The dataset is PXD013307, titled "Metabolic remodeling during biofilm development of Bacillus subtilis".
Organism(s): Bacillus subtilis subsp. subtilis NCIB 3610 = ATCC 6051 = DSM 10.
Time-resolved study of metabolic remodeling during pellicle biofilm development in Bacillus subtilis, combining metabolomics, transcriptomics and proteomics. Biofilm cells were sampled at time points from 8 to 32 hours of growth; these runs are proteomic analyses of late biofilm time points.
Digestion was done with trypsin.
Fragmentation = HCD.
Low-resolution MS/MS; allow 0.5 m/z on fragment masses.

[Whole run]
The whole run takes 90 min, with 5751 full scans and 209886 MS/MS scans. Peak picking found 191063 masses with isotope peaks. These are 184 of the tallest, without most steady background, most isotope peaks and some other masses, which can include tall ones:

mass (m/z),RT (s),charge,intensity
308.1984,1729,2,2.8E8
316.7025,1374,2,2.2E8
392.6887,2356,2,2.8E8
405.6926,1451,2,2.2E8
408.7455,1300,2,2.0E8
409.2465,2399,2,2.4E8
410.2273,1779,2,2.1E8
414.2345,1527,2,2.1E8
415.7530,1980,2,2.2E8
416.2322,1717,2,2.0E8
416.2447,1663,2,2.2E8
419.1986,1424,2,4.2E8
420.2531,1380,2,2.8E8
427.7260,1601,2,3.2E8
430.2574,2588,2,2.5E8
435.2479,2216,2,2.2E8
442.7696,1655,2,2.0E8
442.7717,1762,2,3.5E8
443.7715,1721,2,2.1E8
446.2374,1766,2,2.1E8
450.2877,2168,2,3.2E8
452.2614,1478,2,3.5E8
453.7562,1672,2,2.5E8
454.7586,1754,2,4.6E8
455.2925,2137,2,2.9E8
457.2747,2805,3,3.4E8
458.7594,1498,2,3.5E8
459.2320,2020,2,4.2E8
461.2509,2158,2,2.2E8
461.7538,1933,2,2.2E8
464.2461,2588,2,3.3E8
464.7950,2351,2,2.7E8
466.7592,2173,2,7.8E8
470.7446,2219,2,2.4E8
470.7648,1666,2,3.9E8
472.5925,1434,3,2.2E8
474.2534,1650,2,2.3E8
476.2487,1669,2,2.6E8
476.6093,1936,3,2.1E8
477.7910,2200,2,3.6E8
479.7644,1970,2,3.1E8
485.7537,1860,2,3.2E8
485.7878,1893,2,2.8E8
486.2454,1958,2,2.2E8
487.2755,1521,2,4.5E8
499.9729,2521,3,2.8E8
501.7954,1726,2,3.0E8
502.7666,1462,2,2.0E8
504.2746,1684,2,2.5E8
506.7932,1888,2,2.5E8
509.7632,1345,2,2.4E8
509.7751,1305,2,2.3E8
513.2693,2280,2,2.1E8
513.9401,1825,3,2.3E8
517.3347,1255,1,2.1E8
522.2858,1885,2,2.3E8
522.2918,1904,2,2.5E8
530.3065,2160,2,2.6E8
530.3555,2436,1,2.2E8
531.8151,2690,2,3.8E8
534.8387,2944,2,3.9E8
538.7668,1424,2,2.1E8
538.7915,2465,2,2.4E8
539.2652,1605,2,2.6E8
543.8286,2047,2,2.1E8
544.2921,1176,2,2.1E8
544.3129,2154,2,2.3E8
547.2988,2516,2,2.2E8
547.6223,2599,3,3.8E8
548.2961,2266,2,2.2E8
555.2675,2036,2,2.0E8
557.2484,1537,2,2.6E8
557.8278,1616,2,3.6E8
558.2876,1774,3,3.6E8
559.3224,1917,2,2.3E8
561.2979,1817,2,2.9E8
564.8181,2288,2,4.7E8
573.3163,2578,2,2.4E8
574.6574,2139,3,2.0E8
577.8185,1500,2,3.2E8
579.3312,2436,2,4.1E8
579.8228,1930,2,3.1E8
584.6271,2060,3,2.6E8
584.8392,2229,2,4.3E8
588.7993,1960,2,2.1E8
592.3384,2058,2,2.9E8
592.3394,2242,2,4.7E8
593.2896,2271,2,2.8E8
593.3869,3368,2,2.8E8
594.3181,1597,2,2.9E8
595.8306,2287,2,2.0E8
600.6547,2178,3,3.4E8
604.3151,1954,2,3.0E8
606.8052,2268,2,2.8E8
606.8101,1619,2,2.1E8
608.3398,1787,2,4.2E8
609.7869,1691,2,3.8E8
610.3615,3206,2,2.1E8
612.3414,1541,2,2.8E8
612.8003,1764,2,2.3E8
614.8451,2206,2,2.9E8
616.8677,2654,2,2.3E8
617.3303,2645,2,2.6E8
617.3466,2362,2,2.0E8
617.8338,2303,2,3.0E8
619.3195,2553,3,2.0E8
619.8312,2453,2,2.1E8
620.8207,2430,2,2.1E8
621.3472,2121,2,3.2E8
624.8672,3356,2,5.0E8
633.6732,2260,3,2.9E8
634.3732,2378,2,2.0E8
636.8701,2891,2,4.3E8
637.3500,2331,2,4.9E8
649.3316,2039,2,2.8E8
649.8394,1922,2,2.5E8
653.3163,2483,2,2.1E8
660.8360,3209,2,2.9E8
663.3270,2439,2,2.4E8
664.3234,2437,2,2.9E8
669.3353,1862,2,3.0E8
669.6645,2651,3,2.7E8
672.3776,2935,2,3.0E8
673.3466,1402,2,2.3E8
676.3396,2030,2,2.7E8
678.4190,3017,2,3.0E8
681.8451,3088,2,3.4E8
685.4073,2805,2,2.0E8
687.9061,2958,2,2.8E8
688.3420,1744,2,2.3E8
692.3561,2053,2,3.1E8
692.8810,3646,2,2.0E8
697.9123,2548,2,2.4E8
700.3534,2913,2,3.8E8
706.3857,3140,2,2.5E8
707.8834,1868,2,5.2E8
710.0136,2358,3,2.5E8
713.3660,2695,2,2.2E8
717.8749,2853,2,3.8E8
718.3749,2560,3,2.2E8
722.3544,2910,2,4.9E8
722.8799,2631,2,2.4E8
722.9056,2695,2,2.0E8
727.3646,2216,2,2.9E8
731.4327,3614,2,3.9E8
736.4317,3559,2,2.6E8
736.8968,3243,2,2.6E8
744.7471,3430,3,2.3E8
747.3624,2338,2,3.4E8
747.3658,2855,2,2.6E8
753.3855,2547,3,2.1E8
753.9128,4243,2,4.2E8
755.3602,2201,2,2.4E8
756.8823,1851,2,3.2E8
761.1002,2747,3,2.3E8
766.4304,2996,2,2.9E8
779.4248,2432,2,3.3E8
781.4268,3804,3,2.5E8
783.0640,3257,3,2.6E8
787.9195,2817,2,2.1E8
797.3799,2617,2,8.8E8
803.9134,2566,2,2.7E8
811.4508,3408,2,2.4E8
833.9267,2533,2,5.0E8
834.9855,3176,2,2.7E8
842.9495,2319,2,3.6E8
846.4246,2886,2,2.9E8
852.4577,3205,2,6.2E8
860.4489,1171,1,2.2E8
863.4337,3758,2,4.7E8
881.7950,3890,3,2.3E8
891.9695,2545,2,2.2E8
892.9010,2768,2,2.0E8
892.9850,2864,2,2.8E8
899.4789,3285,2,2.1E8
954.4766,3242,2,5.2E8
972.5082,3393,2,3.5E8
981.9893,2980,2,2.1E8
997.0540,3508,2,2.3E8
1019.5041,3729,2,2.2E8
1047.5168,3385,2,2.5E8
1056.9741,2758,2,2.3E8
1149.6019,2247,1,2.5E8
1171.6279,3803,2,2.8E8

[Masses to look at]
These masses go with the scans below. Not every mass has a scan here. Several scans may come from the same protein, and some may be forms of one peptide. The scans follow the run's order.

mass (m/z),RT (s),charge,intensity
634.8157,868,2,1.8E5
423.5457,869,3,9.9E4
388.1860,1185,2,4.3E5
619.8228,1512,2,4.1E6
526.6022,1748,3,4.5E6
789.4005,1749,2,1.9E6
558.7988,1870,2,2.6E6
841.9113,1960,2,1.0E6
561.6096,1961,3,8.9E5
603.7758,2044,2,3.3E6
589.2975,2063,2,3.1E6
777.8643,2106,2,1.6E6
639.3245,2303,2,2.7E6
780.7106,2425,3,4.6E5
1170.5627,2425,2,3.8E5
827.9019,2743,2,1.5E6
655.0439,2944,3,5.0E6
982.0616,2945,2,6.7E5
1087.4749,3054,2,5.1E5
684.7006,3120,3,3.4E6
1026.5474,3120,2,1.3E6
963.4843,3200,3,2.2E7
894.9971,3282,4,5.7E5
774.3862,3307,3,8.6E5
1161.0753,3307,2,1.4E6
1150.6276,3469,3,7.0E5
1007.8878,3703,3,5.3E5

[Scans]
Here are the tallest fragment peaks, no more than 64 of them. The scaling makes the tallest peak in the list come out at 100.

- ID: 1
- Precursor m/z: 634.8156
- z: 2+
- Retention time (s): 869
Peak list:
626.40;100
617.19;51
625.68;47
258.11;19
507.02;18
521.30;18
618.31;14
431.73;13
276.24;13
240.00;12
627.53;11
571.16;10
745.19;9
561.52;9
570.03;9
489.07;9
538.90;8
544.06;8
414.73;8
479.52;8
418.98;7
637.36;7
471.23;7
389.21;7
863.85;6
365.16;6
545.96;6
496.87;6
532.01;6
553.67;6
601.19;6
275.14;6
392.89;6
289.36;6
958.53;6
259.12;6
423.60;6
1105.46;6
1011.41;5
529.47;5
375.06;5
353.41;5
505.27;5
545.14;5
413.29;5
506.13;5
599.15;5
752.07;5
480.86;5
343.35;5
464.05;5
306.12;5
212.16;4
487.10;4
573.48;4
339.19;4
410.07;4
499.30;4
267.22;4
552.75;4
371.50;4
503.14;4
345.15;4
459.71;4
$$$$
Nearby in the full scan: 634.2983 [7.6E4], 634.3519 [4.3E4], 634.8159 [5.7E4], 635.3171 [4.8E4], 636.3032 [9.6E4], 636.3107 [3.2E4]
Ranking:
- QEEHNNKLEK	secure
Annotated peaks: y2 276.24 | y3 389.21 | y6 745.19 | y8 1011.41 | y9++ 571.16 | b2 258.11 | y4-H2O 499.30 | b2-H2O 240.00 | b9-NH3 1105.46 | prec-H2O++ 625.68

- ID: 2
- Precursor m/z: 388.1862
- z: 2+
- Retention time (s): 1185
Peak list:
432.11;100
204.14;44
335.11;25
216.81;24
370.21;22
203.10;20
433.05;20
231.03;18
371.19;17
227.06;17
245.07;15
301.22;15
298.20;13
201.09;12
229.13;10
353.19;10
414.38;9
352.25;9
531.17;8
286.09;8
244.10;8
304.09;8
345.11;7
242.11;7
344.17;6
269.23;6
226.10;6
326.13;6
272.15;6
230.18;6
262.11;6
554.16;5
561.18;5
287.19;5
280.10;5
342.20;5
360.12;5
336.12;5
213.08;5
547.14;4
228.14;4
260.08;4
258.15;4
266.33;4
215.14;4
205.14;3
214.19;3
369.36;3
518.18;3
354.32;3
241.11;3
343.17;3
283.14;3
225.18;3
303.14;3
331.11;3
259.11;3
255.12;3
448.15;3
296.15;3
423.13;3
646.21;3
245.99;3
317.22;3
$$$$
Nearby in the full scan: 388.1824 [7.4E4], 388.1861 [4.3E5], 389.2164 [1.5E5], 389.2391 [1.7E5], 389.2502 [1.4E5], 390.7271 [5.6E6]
Ranking:
- EDVPMGK	secure
Annotated peaks: y2 204.14 | y3 335.11 | y4 432.11 | y5 531.17 | y6 646.21 | b2 245.07 | b3 344.17 | b2-H2O 227.06 | b3-H2O 326.13 | b4-H2O 423.13 | b5-H2O 554.16 | y4++ or a2 216.81 | y4 M+1 433.05

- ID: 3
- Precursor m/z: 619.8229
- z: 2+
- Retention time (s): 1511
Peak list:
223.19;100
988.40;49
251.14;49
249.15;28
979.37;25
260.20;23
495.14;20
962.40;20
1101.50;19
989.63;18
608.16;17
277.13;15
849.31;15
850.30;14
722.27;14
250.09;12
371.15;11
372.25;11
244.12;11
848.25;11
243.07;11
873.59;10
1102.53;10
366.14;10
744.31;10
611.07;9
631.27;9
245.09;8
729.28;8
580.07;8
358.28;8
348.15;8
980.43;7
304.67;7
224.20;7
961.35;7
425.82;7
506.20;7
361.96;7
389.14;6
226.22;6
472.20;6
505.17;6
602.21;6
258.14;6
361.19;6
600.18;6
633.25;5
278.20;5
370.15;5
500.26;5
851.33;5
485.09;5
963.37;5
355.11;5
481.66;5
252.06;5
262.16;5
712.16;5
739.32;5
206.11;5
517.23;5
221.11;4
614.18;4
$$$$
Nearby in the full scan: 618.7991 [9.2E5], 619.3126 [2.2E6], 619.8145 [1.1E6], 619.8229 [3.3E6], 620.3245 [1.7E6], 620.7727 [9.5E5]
Ranking:
- HIDELNQEIK	secure
Annotated peaks: y2 260.20 | y3 389.14 | y4 517.23 | y5 631.27 | y6 744.31 | y8 988.40 | y9 1101.50 | b2 251.14 | b3 366.14 | b4 495.14 | b5 608.16 | b6 722.27 | b8 979.37 | y2-NH3 243.07 | y3-H2O 371.15 | y4-NH3 500.26 | y5-NH3 614.18 | b3-H2O 348.15 | b8-H2O 961.35 | b8-NH3 962.40 | a2 223.19 | prec-H2O++ 611.07 | b8-NH3 M+1 963.37 | b8 M+1 980.43 | y9 M+1 1102.53

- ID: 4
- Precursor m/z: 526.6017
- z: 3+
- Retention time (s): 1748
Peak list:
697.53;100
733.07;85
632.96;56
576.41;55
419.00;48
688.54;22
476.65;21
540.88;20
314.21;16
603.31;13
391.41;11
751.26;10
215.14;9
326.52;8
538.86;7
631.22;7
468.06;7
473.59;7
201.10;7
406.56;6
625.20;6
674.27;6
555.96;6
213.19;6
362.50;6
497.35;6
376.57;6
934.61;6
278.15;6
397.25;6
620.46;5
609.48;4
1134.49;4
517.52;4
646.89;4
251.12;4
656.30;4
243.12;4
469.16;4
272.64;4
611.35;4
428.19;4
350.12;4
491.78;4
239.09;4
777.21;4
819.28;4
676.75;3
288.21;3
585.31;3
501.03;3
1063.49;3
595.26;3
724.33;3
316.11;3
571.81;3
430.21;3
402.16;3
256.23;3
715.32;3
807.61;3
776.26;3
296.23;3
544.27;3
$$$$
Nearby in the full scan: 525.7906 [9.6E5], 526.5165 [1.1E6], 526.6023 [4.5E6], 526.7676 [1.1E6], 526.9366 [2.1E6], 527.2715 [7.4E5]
Ranking:
- LAEIAEDYEVNRR	secure
Annotated peaks: y4 544.27 | y6++ 419.00 | y7++ 476.65 | y8++ 540.88 | y9++ 576.41 | y10++ 632.96 | y11++ 697.53 | y12++ 733.07 | y11-H2O++ 688.54 | b3-H2O 296.23 | b3 or b6++ 314.21

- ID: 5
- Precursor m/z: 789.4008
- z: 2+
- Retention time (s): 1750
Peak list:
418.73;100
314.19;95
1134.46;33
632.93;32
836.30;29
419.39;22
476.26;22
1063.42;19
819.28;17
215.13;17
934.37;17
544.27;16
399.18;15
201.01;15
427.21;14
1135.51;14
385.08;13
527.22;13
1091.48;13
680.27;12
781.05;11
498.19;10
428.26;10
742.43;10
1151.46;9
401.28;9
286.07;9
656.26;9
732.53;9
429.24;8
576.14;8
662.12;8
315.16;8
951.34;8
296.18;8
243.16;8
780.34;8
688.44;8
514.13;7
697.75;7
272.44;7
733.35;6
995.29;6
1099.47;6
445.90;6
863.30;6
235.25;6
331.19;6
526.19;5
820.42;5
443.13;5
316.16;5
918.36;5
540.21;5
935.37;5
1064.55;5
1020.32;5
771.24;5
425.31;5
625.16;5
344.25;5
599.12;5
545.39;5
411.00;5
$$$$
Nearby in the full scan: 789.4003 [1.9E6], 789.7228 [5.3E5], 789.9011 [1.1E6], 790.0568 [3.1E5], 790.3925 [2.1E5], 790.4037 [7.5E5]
The same neutral mass as scan 4, in a different charge state and at about the same time. The peaks in common include scan 4's y4, y6++, y7++, y9++ and y10++.
Ranking:
- LAEIAEDYEVNRR	secure
Annotated peaks: y2 331.19 | y4 544.27 | y6 836.30 | y6++ 418.73 | y7 951.34 | y7++ 476.26 | y9 1151.46 | y9++ 576.14 | y10++ 632.93 | b3 314.19 | b4 427.21 | b5 498.19 | b7 742.43 | y4-H2O 526.19 | y4-NH3 527.22 | y5-NH3 656.26 | y6-NH3 819.28 | y7-NH3 934.37 | y8-NH3 1063.42 | y9-NH3 1134.46 | b3-H2O 296.18 | a3 286.07 | a4 399.18 | prec-H2O++ 780.34 | y4 M+1 545.39 | y6-NH3 M+1 820.42 | y7-NH3 M+1 935.37 | y8-NH3 M+1 1064.55 | y9-NH3 M+1 1135.51

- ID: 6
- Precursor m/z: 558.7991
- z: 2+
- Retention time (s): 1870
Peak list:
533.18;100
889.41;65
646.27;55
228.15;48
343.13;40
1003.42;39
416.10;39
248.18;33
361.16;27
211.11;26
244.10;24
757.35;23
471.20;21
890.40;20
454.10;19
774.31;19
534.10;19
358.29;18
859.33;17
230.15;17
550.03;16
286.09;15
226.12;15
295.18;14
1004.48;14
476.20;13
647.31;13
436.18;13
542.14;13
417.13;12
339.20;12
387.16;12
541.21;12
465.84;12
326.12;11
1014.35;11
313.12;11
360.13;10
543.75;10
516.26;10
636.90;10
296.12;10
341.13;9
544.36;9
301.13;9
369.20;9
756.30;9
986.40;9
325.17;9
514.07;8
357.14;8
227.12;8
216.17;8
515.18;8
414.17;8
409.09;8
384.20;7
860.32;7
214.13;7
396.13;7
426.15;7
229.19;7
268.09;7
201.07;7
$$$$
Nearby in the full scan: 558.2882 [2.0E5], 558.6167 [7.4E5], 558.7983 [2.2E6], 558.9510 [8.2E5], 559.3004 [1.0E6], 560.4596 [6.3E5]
Ranking:
- LNDQIGDLTK	secure
Annotated peaks: y2 248.18 | y3 361.16 | y4 476.20 | y5 533.18 | y6 646.27 | y7 774.31 | y8 889.41 | y9 1003.42 | b2 228.15 | b3 343.13 | b4 471.20 | b7 756.30 | y7-NH3 757.35 | y9-NH3 986.40 | b2-NH3 211.11 | b3-H2O 325.17 | b3-NH3 326.12 | b4-NH3 454.10 | y5 M+1 534.10 | y6 M+1 647.31 | y8 M+1 890.40 | y9 M+1 1004.48

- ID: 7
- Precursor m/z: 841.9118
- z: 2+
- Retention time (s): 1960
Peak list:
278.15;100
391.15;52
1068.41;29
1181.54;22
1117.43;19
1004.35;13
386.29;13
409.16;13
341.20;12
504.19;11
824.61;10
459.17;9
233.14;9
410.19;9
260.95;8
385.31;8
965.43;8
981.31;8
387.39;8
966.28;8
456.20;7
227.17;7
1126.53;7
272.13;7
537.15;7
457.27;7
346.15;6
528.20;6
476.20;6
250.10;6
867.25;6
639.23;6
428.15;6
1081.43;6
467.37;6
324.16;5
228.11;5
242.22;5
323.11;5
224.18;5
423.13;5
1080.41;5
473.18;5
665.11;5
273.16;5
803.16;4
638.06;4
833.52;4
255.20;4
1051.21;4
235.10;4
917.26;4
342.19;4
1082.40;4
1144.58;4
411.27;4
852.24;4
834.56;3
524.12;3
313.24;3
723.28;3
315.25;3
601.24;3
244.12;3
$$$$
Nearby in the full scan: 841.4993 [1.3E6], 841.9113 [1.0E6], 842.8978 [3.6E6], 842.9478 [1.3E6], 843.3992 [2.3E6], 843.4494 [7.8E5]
Ranking:
- KLVDFDNNVNDAYR	probable
Annotated peaks: y3 409.16 | y4 524.12 | y8 965.43 | y9 1080.41 | b2 242.22 | b3 341.20 | b4 456.20 | y3-H2O 391.15 | b2-H2O 224.18 | b3-H2O 323.11 | b3-NH3 324.16 | a3 313.24 | a4 428.15

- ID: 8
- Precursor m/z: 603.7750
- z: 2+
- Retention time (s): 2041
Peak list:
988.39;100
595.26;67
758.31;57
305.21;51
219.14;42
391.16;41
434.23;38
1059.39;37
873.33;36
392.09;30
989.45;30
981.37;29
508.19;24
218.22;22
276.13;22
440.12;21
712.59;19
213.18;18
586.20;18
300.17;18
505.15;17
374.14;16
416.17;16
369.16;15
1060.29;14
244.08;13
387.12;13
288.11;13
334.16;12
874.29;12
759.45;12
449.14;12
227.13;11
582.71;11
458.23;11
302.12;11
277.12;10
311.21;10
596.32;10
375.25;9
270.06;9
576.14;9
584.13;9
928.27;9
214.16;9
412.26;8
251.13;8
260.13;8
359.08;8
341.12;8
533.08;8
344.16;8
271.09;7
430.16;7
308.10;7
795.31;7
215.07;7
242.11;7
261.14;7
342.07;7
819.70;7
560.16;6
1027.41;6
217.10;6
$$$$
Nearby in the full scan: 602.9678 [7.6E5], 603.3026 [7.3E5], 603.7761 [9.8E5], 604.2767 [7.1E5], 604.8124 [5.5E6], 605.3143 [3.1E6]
Ranking:
- FADDYSGYIR	secure
Annotated peaks: y2 288.11 | y4 508.19 | y5 595.26 | y6 758.31 | y7 873.33 | y8 988.39 | y9 1059.39 | b2 219.14 | b3 334.16 | b4 449.14 | y2-H2O 270.06 | a5 584.13 | y5 M+1 596.32 | y6 M+1 759.45 | y7 M+1 874.29 | y8 M+1 989.45 | y9 M+1 1060.29

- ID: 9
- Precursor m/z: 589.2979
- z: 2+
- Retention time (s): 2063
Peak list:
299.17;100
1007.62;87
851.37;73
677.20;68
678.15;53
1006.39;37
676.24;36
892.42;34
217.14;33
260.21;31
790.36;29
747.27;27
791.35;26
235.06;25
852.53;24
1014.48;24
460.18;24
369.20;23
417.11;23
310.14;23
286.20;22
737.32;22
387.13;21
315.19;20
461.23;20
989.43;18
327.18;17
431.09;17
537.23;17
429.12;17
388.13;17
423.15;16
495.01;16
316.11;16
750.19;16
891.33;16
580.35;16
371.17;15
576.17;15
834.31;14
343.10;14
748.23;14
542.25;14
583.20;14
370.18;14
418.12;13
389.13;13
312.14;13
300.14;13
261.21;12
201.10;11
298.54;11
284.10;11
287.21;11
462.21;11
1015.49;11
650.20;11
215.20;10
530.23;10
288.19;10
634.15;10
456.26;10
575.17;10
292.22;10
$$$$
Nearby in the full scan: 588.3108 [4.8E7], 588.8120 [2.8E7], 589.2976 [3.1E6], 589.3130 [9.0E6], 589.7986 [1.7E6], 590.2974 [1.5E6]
Ranking:
- YYNSLNLYK	probable
Annotated peaks: y2 310.14 | y4 537.23 | y5 650.20 | y6 737.32 | y6++ 369.20 | y7 851.37 | y8 1014.48 | b2 327.18 | a2 299.17 | y3 or b3-H2O 423.15 | prec-H2O++ 580.35 | y7 M+1 852.53 | y8 M+1 1015.49

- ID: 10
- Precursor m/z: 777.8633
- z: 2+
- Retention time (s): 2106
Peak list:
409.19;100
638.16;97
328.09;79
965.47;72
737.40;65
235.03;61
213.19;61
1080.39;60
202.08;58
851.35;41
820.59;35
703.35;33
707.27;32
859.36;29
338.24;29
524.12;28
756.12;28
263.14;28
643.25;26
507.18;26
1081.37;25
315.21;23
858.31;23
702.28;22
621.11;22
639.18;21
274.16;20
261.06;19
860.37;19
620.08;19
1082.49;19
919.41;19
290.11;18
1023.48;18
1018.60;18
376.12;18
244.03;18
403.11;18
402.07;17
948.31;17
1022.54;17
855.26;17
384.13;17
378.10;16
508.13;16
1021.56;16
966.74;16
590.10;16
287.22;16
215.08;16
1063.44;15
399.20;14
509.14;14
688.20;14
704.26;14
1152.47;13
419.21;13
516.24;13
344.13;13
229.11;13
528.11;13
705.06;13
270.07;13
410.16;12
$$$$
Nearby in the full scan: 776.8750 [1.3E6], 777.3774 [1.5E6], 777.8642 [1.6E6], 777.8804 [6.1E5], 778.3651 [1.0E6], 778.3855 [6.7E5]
Relative to scan 7, this peptide measures about 128.10 Da lighter. Shared peaks include scan 7's y3, y4, y8 and y9. Shifted by that mass: that scan's b3 to 213.19 (b2 here), b4 to 328.09 (b3 here).
Ranking:
- LVDFDNNVNDAYR	secure
Annotated peaks: y2 338.24 | y3 409.19 | y4 524.12 | y5 638.16 | y6 737.40 | y7 851.35 | y8 965.47 | y9 1080.39 | b2 213.19 | b3 328.09 | b5 590.10 | y4-NH3 507.18 | y9-NH3 1063.44 | y3 M+1 410.16 | y5 M+1 639.18 | y9 M+1 1081.37

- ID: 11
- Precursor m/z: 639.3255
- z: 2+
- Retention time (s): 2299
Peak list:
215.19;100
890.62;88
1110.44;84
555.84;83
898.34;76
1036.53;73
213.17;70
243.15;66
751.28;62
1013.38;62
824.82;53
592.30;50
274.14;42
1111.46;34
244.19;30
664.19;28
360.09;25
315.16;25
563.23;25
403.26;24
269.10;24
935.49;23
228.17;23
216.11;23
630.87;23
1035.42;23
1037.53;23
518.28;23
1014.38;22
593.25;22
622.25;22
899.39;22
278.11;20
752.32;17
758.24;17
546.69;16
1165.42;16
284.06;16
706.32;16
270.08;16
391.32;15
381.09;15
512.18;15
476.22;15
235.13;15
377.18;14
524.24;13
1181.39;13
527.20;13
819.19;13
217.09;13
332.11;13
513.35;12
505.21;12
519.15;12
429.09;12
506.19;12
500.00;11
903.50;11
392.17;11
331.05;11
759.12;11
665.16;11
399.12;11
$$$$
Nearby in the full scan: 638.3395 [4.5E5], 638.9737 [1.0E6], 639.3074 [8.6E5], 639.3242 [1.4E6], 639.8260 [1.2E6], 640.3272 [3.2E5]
Ranking:
- IETDNISNLMK	secure
Annotated peaks: y2 278.11 | y3 391.32 | y4 505.21 | y5 592.30 | y9 1035.42 | y9++ 518.28 | b2 243.15 | a2 215.19 | y5 M+1 593.25

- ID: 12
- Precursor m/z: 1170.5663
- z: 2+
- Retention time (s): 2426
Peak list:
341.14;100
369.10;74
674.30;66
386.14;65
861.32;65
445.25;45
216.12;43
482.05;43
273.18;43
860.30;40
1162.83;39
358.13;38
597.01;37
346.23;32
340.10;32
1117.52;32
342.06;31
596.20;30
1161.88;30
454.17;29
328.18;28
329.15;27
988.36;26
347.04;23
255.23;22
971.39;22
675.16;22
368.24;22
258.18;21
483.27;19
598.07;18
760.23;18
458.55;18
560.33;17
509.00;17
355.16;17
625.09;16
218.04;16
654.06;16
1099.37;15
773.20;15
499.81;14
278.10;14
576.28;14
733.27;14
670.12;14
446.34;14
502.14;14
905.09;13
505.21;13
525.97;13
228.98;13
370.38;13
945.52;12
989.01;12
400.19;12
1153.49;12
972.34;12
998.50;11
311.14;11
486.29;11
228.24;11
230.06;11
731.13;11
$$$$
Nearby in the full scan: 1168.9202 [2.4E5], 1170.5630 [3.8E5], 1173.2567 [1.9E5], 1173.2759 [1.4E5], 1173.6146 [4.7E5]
Ranking:
- QSGIIDYTTNMQQSVNDVQAK	secure
Annotated peaks: y2 218.04 | y3 346.23 | y4 445.25 | y5 560.33 | y6 674.30 | y7 773.20 | y8 860.30 | y9 988.36 | b2 216.12 | b3 273.18 | b4 386.14 | y3-H2O 328.18 | y9-NH3 971.39 | b4-H2O 368.24 | b4-NH3 369.10 | b6-H2O 596.20 | b7-NH3 760.23 | b8-NH3 861.32 | a4 358.13 | y4 M+1 446.34 | y6 M+1 675.16 | y9-NH3 M+1 972.34

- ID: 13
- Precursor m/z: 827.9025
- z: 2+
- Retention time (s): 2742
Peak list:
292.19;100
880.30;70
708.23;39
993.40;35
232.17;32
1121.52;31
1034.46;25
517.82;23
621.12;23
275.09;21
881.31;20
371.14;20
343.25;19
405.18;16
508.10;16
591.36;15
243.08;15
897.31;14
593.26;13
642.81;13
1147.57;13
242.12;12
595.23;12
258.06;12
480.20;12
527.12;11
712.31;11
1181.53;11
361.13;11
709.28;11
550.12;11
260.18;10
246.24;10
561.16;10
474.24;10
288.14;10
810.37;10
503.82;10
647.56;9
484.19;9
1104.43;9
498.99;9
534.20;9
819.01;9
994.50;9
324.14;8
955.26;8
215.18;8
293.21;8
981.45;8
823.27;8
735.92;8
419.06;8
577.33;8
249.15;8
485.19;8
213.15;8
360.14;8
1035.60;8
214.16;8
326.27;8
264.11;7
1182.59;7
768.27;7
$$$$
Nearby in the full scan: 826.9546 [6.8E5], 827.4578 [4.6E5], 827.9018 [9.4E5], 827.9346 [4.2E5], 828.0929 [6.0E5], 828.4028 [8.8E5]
Ranking:
- YQIEQLGDSAMMIR	secure
Annotated peaks: y2 288.14 | y3 419.06 | y4 550.12 | y6 708.23 | y7 823.27 | y8 880.30 | y9 993.40 | y10 1121.52 | b2 292.19 | b3 405.18 | b4 534.20 | b9 1034.46 | y10-NH3 1104.43 | b2-NH3 275.09 | a2 264.11 | prec-H2O++ 819.01 | y6 M+1 709.28 | y8 M+1 881.31 | y9 M+1 994.50 | b9 M+1 1035.60

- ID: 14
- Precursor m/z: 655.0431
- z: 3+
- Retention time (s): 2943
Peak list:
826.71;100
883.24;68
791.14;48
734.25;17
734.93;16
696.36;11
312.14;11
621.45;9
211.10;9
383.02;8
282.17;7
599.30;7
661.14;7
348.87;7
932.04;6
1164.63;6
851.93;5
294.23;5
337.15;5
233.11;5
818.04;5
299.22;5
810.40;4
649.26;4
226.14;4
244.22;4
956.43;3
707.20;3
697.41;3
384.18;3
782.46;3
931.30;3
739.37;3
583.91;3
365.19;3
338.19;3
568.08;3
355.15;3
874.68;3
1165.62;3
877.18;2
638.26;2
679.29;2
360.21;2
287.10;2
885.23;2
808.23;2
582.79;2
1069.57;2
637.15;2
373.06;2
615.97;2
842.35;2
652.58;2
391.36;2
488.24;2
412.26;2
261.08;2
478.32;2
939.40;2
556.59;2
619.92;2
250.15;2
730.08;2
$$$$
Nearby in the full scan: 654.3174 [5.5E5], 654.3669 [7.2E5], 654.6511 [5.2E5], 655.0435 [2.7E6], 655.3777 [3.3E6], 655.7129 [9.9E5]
Ranking:
- TPLALFRPQENPPTLLR	secure
Annotated peaks: y5 599.30 | y6 696.36 | y7 810.40 | y8 939.40 | y10 1164.63 | y10++ 582.79 | y12++ 734.25 | y13++ 791.14 | y14++ 826.71 | y15++ 883.24 | y16+++ 621.45 | b3 312.14 | b4 383.02 | b4-H2O 365.19 | a4 355.15 | y6 M+1 697.41 | y10 M+1 1165.62

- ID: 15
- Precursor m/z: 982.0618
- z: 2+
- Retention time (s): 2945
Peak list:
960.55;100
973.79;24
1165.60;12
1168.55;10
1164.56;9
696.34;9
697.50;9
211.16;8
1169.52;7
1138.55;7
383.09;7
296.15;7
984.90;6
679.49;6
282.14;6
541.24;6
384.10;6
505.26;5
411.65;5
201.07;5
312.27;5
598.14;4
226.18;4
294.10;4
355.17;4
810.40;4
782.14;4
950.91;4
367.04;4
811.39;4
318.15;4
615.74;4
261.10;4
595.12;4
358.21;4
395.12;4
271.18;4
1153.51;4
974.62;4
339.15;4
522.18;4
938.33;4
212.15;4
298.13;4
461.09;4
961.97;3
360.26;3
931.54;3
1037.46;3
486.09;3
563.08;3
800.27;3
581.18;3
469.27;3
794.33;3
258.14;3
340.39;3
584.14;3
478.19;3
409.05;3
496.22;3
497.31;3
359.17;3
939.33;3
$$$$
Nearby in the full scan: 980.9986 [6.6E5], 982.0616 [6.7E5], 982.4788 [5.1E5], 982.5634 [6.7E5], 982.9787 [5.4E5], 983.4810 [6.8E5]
The same neutral mass as scan 14, in a different charge state and at about the same time. Recurring here: scan 14's b3, y6, y7 and y10.
Ranking:
- TPLALFRPQENPPTLLR	secure
Annotated peaks: y6 696.34 | y7 810.40 | y10 1164.56 | b3 312.27 | b5 496.22 | b10 1153.51 | y2-NH3 271.18 | b3-H2O 294.10 | b5-H2O 478.19 | a4 355.17 | prec-NH3++ 973.79

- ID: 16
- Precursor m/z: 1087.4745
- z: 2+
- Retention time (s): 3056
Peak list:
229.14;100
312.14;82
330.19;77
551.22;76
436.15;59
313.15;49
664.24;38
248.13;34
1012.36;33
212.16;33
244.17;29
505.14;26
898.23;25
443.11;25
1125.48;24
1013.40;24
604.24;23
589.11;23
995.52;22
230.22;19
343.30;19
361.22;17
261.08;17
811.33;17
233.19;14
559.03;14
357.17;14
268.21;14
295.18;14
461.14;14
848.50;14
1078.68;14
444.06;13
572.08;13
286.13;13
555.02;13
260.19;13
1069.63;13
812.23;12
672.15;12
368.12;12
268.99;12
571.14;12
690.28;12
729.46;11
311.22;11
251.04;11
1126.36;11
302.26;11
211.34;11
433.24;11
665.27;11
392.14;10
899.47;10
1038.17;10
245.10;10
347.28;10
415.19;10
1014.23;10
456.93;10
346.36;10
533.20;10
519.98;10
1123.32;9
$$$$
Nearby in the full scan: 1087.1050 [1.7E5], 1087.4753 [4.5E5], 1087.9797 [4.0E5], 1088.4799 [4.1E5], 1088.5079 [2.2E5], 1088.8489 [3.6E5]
Ranking:
- NNTMQTDEDINSFIDGMTK	secure
Annotated peaks: y2 248.13 | y4 436.15 | y5 551.22 | y6 664.24 | y7 811.33 | y8 898.23 | y9 1012.36 | y10 1125.48 | b2 229.14 | b3 330.19 | b4 461.14 | b5 589.11 | b6 690.28 | y5-H2O 533.20 | b3-H2O 312.14 | b4-H2O 443.11 | b5-H2O 571.14 | b5-NH3 572.08 | b6-H2O 672.15 | prec-H2O++ 1078.68 | y6 M+1 665.27 | y9 M+1 1013.40 | y10 M+1 1126.36

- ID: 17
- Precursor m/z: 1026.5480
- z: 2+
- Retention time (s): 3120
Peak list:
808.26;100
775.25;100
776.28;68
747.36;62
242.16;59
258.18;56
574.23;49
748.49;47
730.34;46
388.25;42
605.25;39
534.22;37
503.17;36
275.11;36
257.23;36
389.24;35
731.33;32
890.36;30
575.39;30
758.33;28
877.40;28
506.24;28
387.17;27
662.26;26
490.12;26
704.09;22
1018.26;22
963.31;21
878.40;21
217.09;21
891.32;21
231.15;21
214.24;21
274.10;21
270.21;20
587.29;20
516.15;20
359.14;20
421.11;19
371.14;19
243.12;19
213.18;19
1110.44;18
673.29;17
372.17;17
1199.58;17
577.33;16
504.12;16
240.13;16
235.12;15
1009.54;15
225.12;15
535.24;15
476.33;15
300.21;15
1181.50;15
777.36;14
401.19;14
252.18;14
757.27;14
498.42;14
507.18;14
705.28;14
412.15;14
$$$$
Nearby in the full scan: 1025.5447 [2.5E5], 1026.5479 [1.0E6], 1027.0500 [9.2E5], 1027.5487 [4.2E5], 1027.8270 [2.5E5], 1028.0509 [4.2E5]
Ranking:
- KIFSEGLPATMFGVADIQK	secure
Annotated peaks: y2 275.11 | y3 388.25 | y4 503.17 | y5 574.23 | y6 673.29 | y7 730.34 | y8 877.40 | b2 242.16 | b4 476.33 | b5 605.25 | b6 662.26 | b2-NH3 225.12 | b5-H2O 587.29 | b7-H2O 757.27 | b7-NH3 758.33 | a2 214.24 | a5 577.33 | a7 747.36 | b3-H2O or y3-NH3 371.14 | b7 or b15++ 775.25 | y4 M+1 504.12

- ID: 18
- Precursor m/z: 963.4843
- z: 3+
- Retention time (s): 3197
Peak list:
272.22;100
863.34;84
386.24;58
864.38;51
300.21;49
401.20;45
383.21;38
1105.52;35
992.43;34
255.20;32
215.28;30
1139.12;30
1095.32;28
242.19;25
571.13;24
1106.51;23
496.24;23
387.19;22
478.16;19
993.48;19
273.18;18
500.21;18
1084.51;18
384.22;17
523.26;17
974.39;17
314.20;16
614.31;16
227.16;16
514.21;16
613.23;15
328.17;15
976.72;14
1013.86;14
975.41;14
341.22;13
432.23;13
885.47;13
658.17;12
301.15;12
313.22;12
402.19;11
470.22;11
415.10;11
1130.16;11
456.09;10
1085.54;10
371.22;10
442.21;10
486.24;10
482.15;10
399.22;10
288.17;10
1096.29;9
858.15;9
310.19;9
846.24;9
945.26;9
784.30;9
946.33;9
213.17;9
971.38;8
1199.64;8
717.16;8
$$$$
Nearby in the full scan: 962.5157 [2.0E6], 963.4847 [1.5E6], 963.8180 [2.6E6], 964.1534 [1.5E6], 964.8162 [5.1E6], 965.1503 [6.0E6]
Ranking:
- WITLVSPDDQDGTELLLEPNEHPAAK	probable
Annotated peaks: y4 386.24 | y5 523.26 | y8 863.34 | y8++ 432.23 | y9 992.43 | y10 1105.52 | y20++ 1095.32 | b2 300.21 | b3 401.20 | y9-H2O 974.39 | b3-H2O 383.21 | b4-H2O 496.24 | a2 272.22 | a4 486.24 | b3 M+1 402.19 | y8 M+1 864.38 | y9 M+1 993.48 | y10 M+1 1106.51

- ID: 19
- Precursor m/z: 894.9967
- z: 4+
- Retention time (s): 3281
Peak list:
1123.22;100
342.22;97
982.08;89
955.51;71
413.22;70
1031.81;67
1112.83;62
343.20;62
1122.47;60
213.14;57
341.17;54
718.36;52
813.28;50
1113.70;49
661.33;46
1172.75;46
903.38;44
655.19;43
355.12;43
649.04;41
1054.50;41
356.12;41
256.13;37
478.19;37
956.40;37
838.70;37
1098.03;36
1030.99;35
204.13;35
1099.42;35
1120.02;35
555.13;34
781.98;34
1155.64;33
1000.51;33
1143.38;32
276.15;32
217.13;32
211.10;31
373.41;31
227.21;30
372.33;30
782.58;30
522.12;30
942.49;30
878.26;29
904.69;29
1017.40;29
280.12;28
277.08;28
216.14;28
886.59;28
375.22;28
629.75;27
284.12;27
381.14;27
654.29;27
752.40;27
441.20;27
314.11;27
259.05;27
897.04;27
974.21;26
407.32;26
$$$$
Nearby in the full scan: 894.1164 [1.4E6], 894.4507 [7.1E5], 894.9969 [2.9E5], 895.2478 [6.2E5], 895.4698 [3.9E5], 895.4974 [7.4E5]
Ranking:
- KSSPRPSIPAGSVGIAGLQTGVYPISTPGGWQLIGK	probable
Annotated peaks: y2 204.13 | y5++ 280.12 | y9 955.51 | y11 1143.38 | b2 216.14 | b14++ 661.33 | b17++ 781.98 | b18++ 838.70 | b22++ 1030.99 | b23++ 1112.83 | y18-H2O++ 942.49 | y9 M+1 956.40

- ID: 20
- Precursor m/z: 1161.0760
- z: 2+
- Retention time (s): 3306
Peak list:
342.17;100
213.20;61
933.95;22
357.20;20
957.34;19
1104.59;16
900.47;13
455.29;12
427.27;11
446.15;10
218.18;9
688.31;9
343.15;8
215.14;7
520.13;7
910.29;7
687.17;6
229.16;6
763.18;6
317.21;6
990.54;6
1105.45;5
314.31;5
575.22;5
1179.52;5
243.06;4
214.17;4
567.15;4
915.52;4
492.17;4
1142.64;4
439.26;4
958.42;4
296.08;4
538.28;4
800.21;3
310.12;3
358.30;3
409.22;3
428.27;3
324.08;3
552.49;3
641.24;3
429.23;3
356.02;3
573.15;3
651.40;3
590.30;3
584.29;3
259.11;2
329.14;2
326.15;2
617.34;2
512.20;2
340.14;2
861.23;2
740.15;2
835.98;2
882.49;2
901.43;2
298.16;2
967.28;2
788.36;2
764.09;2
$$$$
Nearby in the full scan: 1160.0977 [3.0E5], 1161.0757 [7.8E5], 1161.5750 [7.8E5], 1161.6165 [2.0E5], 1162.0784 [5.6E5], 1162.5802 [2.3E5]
Ranking:
- IVEIPVC(+57.02)YGGEFGPDLEEVAK	secure
Annotated peaks: y2 218.18 | y3 317.21 | y4 446.15 | y5 575.22 | y6 688.31 | y8 900.47 | y9 957.34 | y10 1104.59 | y11++ 617.34 | y17++ 933.95 | y18++ 990.54 | b2 213.20 | b3 342.17 | b4 455.29 | b6 651.40 | y8-H2O 882.49 | a4 427.27 | y8 M+1 901.43 | y9 M+1 958.42 | y10 M+1 1105.45

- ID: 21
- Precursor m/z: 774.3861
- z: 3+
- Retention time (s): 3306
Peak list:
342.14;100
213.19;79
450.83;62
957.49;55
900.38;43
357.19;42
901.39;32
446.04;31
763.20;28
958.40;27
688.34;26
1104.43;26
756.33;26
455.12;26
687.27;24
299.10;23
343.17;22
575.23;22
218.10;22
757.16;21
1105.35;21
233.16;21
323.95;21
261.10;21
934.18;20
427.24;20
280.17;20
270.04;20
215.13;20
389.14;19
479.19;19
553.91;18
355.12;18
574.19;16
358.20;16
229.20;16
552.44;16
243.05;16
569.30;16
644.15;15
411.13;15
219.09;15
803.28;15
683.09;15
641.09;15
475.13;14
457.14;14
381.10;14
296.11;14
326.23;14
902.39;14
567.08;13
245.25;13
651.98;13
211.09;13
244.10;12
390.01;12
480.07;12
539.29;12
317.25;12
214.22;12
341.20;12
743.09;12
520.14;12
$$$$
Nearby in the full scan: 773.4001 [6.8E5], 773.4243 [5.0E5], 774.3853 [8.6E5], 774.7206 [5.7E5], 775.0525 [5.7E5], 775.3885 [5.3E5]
Same neutral mass as scan 20, at another charge and at about the same time. The peaks in common include that scan's y2, y3, y4, y5, y6, y8, y9 and y17++.
Ranking:
- IVEIPVC(+57.02)YGGEFGPDLEEVAK	secure
Annotated peaks: y2 218.10 | y3 317.25 | y4 446.04 | y5 575.23 | y6 688.34 | y7 803.28 | y8 900.38 | y8++ 450.83 | y9 957.49 | y14++ 756.33 | y17++ 934.18 | b2 213.19 | b3 342.14 | y3-H2O 299.10 | a4 427.24 | y10 or y20++ 1104.43 | y9 M+1 958.40

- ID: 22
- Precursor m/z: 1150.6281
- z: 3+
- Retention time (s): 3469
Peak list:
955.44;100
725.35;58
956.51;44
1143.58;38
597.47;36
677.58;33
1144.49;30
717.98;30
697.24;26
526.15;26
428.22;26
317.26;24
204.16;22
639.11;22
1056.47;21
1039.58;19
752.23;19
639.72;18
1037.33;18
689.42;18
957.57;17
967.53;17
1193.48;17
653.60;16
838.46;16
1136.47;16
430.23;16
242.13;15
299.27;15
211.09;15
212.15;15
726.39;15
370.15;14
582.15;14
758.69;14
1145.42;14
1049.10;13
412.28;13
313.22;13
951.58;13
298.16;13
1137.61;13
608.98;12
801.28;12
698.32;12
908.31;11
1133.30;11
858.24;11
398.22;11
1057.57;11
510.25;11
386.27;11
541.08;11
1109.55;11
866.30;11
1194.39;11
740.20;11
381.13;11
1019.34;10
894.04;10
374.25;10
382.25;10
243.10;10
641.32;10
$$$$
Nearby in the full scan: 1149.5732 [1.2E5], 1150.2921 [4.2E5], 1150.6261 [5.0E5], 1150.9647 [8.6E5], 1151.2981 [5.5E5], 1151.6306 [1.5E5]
Ranking:
- SSPRPSIPAGSVGIAGLQTGVYPISTPGGWQLIGK selected as M+1	probable
Annotated peaks: y2 204.16 | y3 317.26 | y4 430.23 | y7 801.28 | y9 955.44 | y10 1056.47 | y11 1143.58 | y13++ 677.58 | y18++ 951.58 | b4 428.22 | b7 725.35 | b11 1037.33 | b12 1136.47 | b13 1193.48 | b13++ 597.47 | b15++ 689.42 | b16++ 717.98 | b18++ 838.46 | b22-H2O++ or y10-NH3 1039.58 | b7 M+1 726.39 | y9 M+1 956.51 | y10 M+1 1057.57 | b12 M+1 1137.61 | b13 M+1 1194.39

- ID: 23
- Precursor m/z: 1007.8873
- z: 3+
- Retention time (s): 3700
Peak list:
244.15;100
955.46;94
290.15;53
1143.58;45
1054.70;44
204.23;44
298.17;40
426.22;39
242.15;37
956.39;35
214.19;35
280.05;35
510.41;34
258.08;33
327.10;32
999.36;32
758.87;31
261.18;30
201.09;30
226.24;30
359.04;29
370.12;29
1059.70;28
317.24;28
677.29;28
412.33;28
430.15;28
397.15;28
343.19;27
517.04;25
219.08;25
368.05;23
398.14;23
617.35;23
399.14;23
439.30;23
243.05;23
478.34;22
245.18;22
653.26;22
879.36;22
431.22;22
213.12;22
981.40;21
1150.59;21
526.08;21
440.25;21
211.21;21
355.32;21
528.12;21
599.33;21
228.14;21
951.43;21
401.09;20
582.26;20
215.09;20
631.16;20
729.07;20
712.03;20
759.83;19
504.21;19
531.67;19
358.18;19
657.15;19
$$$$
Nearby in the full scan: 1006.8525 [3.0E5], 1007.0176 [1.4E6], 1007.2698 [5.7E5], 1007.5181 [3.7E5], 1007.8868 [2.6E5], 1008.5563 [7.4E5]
Against scan 19, this peptide measures about 555.32 Da lighter. Recurring here: scan 19's y2, y9 and y11.
Ranking:
- PSIPAGSVGIAGLQTGVYPISTPGGWQLIGK	probable
Annotated peaks: y2 204.23 | y3 317.24 | y9 955.46 | y9++ 478.34 | y11 1143.58 | y14++ 758.87 | y18++ 951.43 | b3 298.17 | y4-H2O 412.33 | y4 or y8++ 430.15 | y9 M+1 956.39

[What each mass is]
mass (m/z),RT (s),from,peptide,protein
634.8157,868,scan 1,QEEHNNKLEK,yueB
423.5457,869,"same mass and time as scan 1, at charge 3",QEEHNNKLEK,yueB
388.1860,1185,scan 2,EDVPMGK,yurT
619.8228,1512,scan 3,HIDELNQEIK,yueB
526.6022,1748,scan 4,LAEIAEDYEVNRR,pxpB
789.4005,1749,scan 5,LAEIAEDYEVNRR,pxpB
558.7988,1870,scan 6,LNDQIGDLTK,yueB
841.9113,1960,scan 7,KLVDFDNNVNDAYR,yueB
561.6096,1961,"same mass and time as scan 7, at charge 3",KLVDFDNNVNDAYR,yueB
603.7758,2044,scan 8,FADDYSGYIR,yueB
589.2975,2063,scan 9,YYNSLNLYK,yueB
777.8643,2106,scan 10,LVDFDNNVNDAYR,yueB
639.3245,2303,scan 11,IETDNISNLMK,yueB
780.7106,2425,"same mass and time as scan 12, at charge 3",QSGIIDYTTNMQQSVNDVQAK,yueB
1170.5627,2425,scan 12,QSGIIDYTTNMQQSVNDVQAK,yueB
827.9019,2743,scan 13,YQIEQLGDSAMMIR,pxpB
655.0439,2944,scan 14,TPLALFRPQENPPTLLR,pxpB
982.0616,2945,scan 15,TPLALFRPQENPPTLLR,pxpB
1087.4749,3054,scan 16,NNTMQTDEDINSFIDGMTK,yueB
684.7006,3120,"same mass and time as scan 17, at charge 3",KIFSEGLPATMFGVADIQK,yurT
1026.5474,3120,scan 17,KIFSEGLPATMFGVADIQK,yurT
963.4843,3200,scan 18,WITLVSPDDQDGTELLLEPNEHPAAK,yurT
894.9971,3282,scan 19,KSSPRPSIPAGSVGIAGLQTGVYPISTPGGWQLIGK,pxpB
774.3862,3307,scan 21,IVEIPVC(+57.02)YGGEFGPDLEEVAK,pxpB
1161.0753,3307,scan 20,IVEIPVC(+57.02)YGGEFGPDLEEVAK,pxpB
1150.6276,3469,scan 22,SSPRPSIPAGSVGIAGLQTGVYPISTPGGWQLIGK selected as M+1,pxpB
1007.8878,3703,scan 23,PSIPAGSVGIAGLQTGVYPISTPGGWQLIGK,pxpB

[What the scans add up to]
- Scans 1, 3, 6, 7, 8, 9, 10, 11, 12 and 16: 10 peptides of ESX secretion system protein YueB (yueB, O32101). These scans cover residues 577-596, 605-628, 661-680, 726-754 and 824-844 of its 1076 residues.
- Scans 2, 17 and 18: 3 peptides of Uncharacterized protein YurT (yurT, O32161). These scans cover residues 30-36, 39-64 and 69-87 of its 127 residues.
- Scans 4, 5, 13, 14, 15, 19, 20, 21, 22 and 23: 7 peptides of 5-oxoprolinase subunit B (pxpB, P60495). These scans cover residues 5-18, 88-121 and 165-217 of its 240 residues.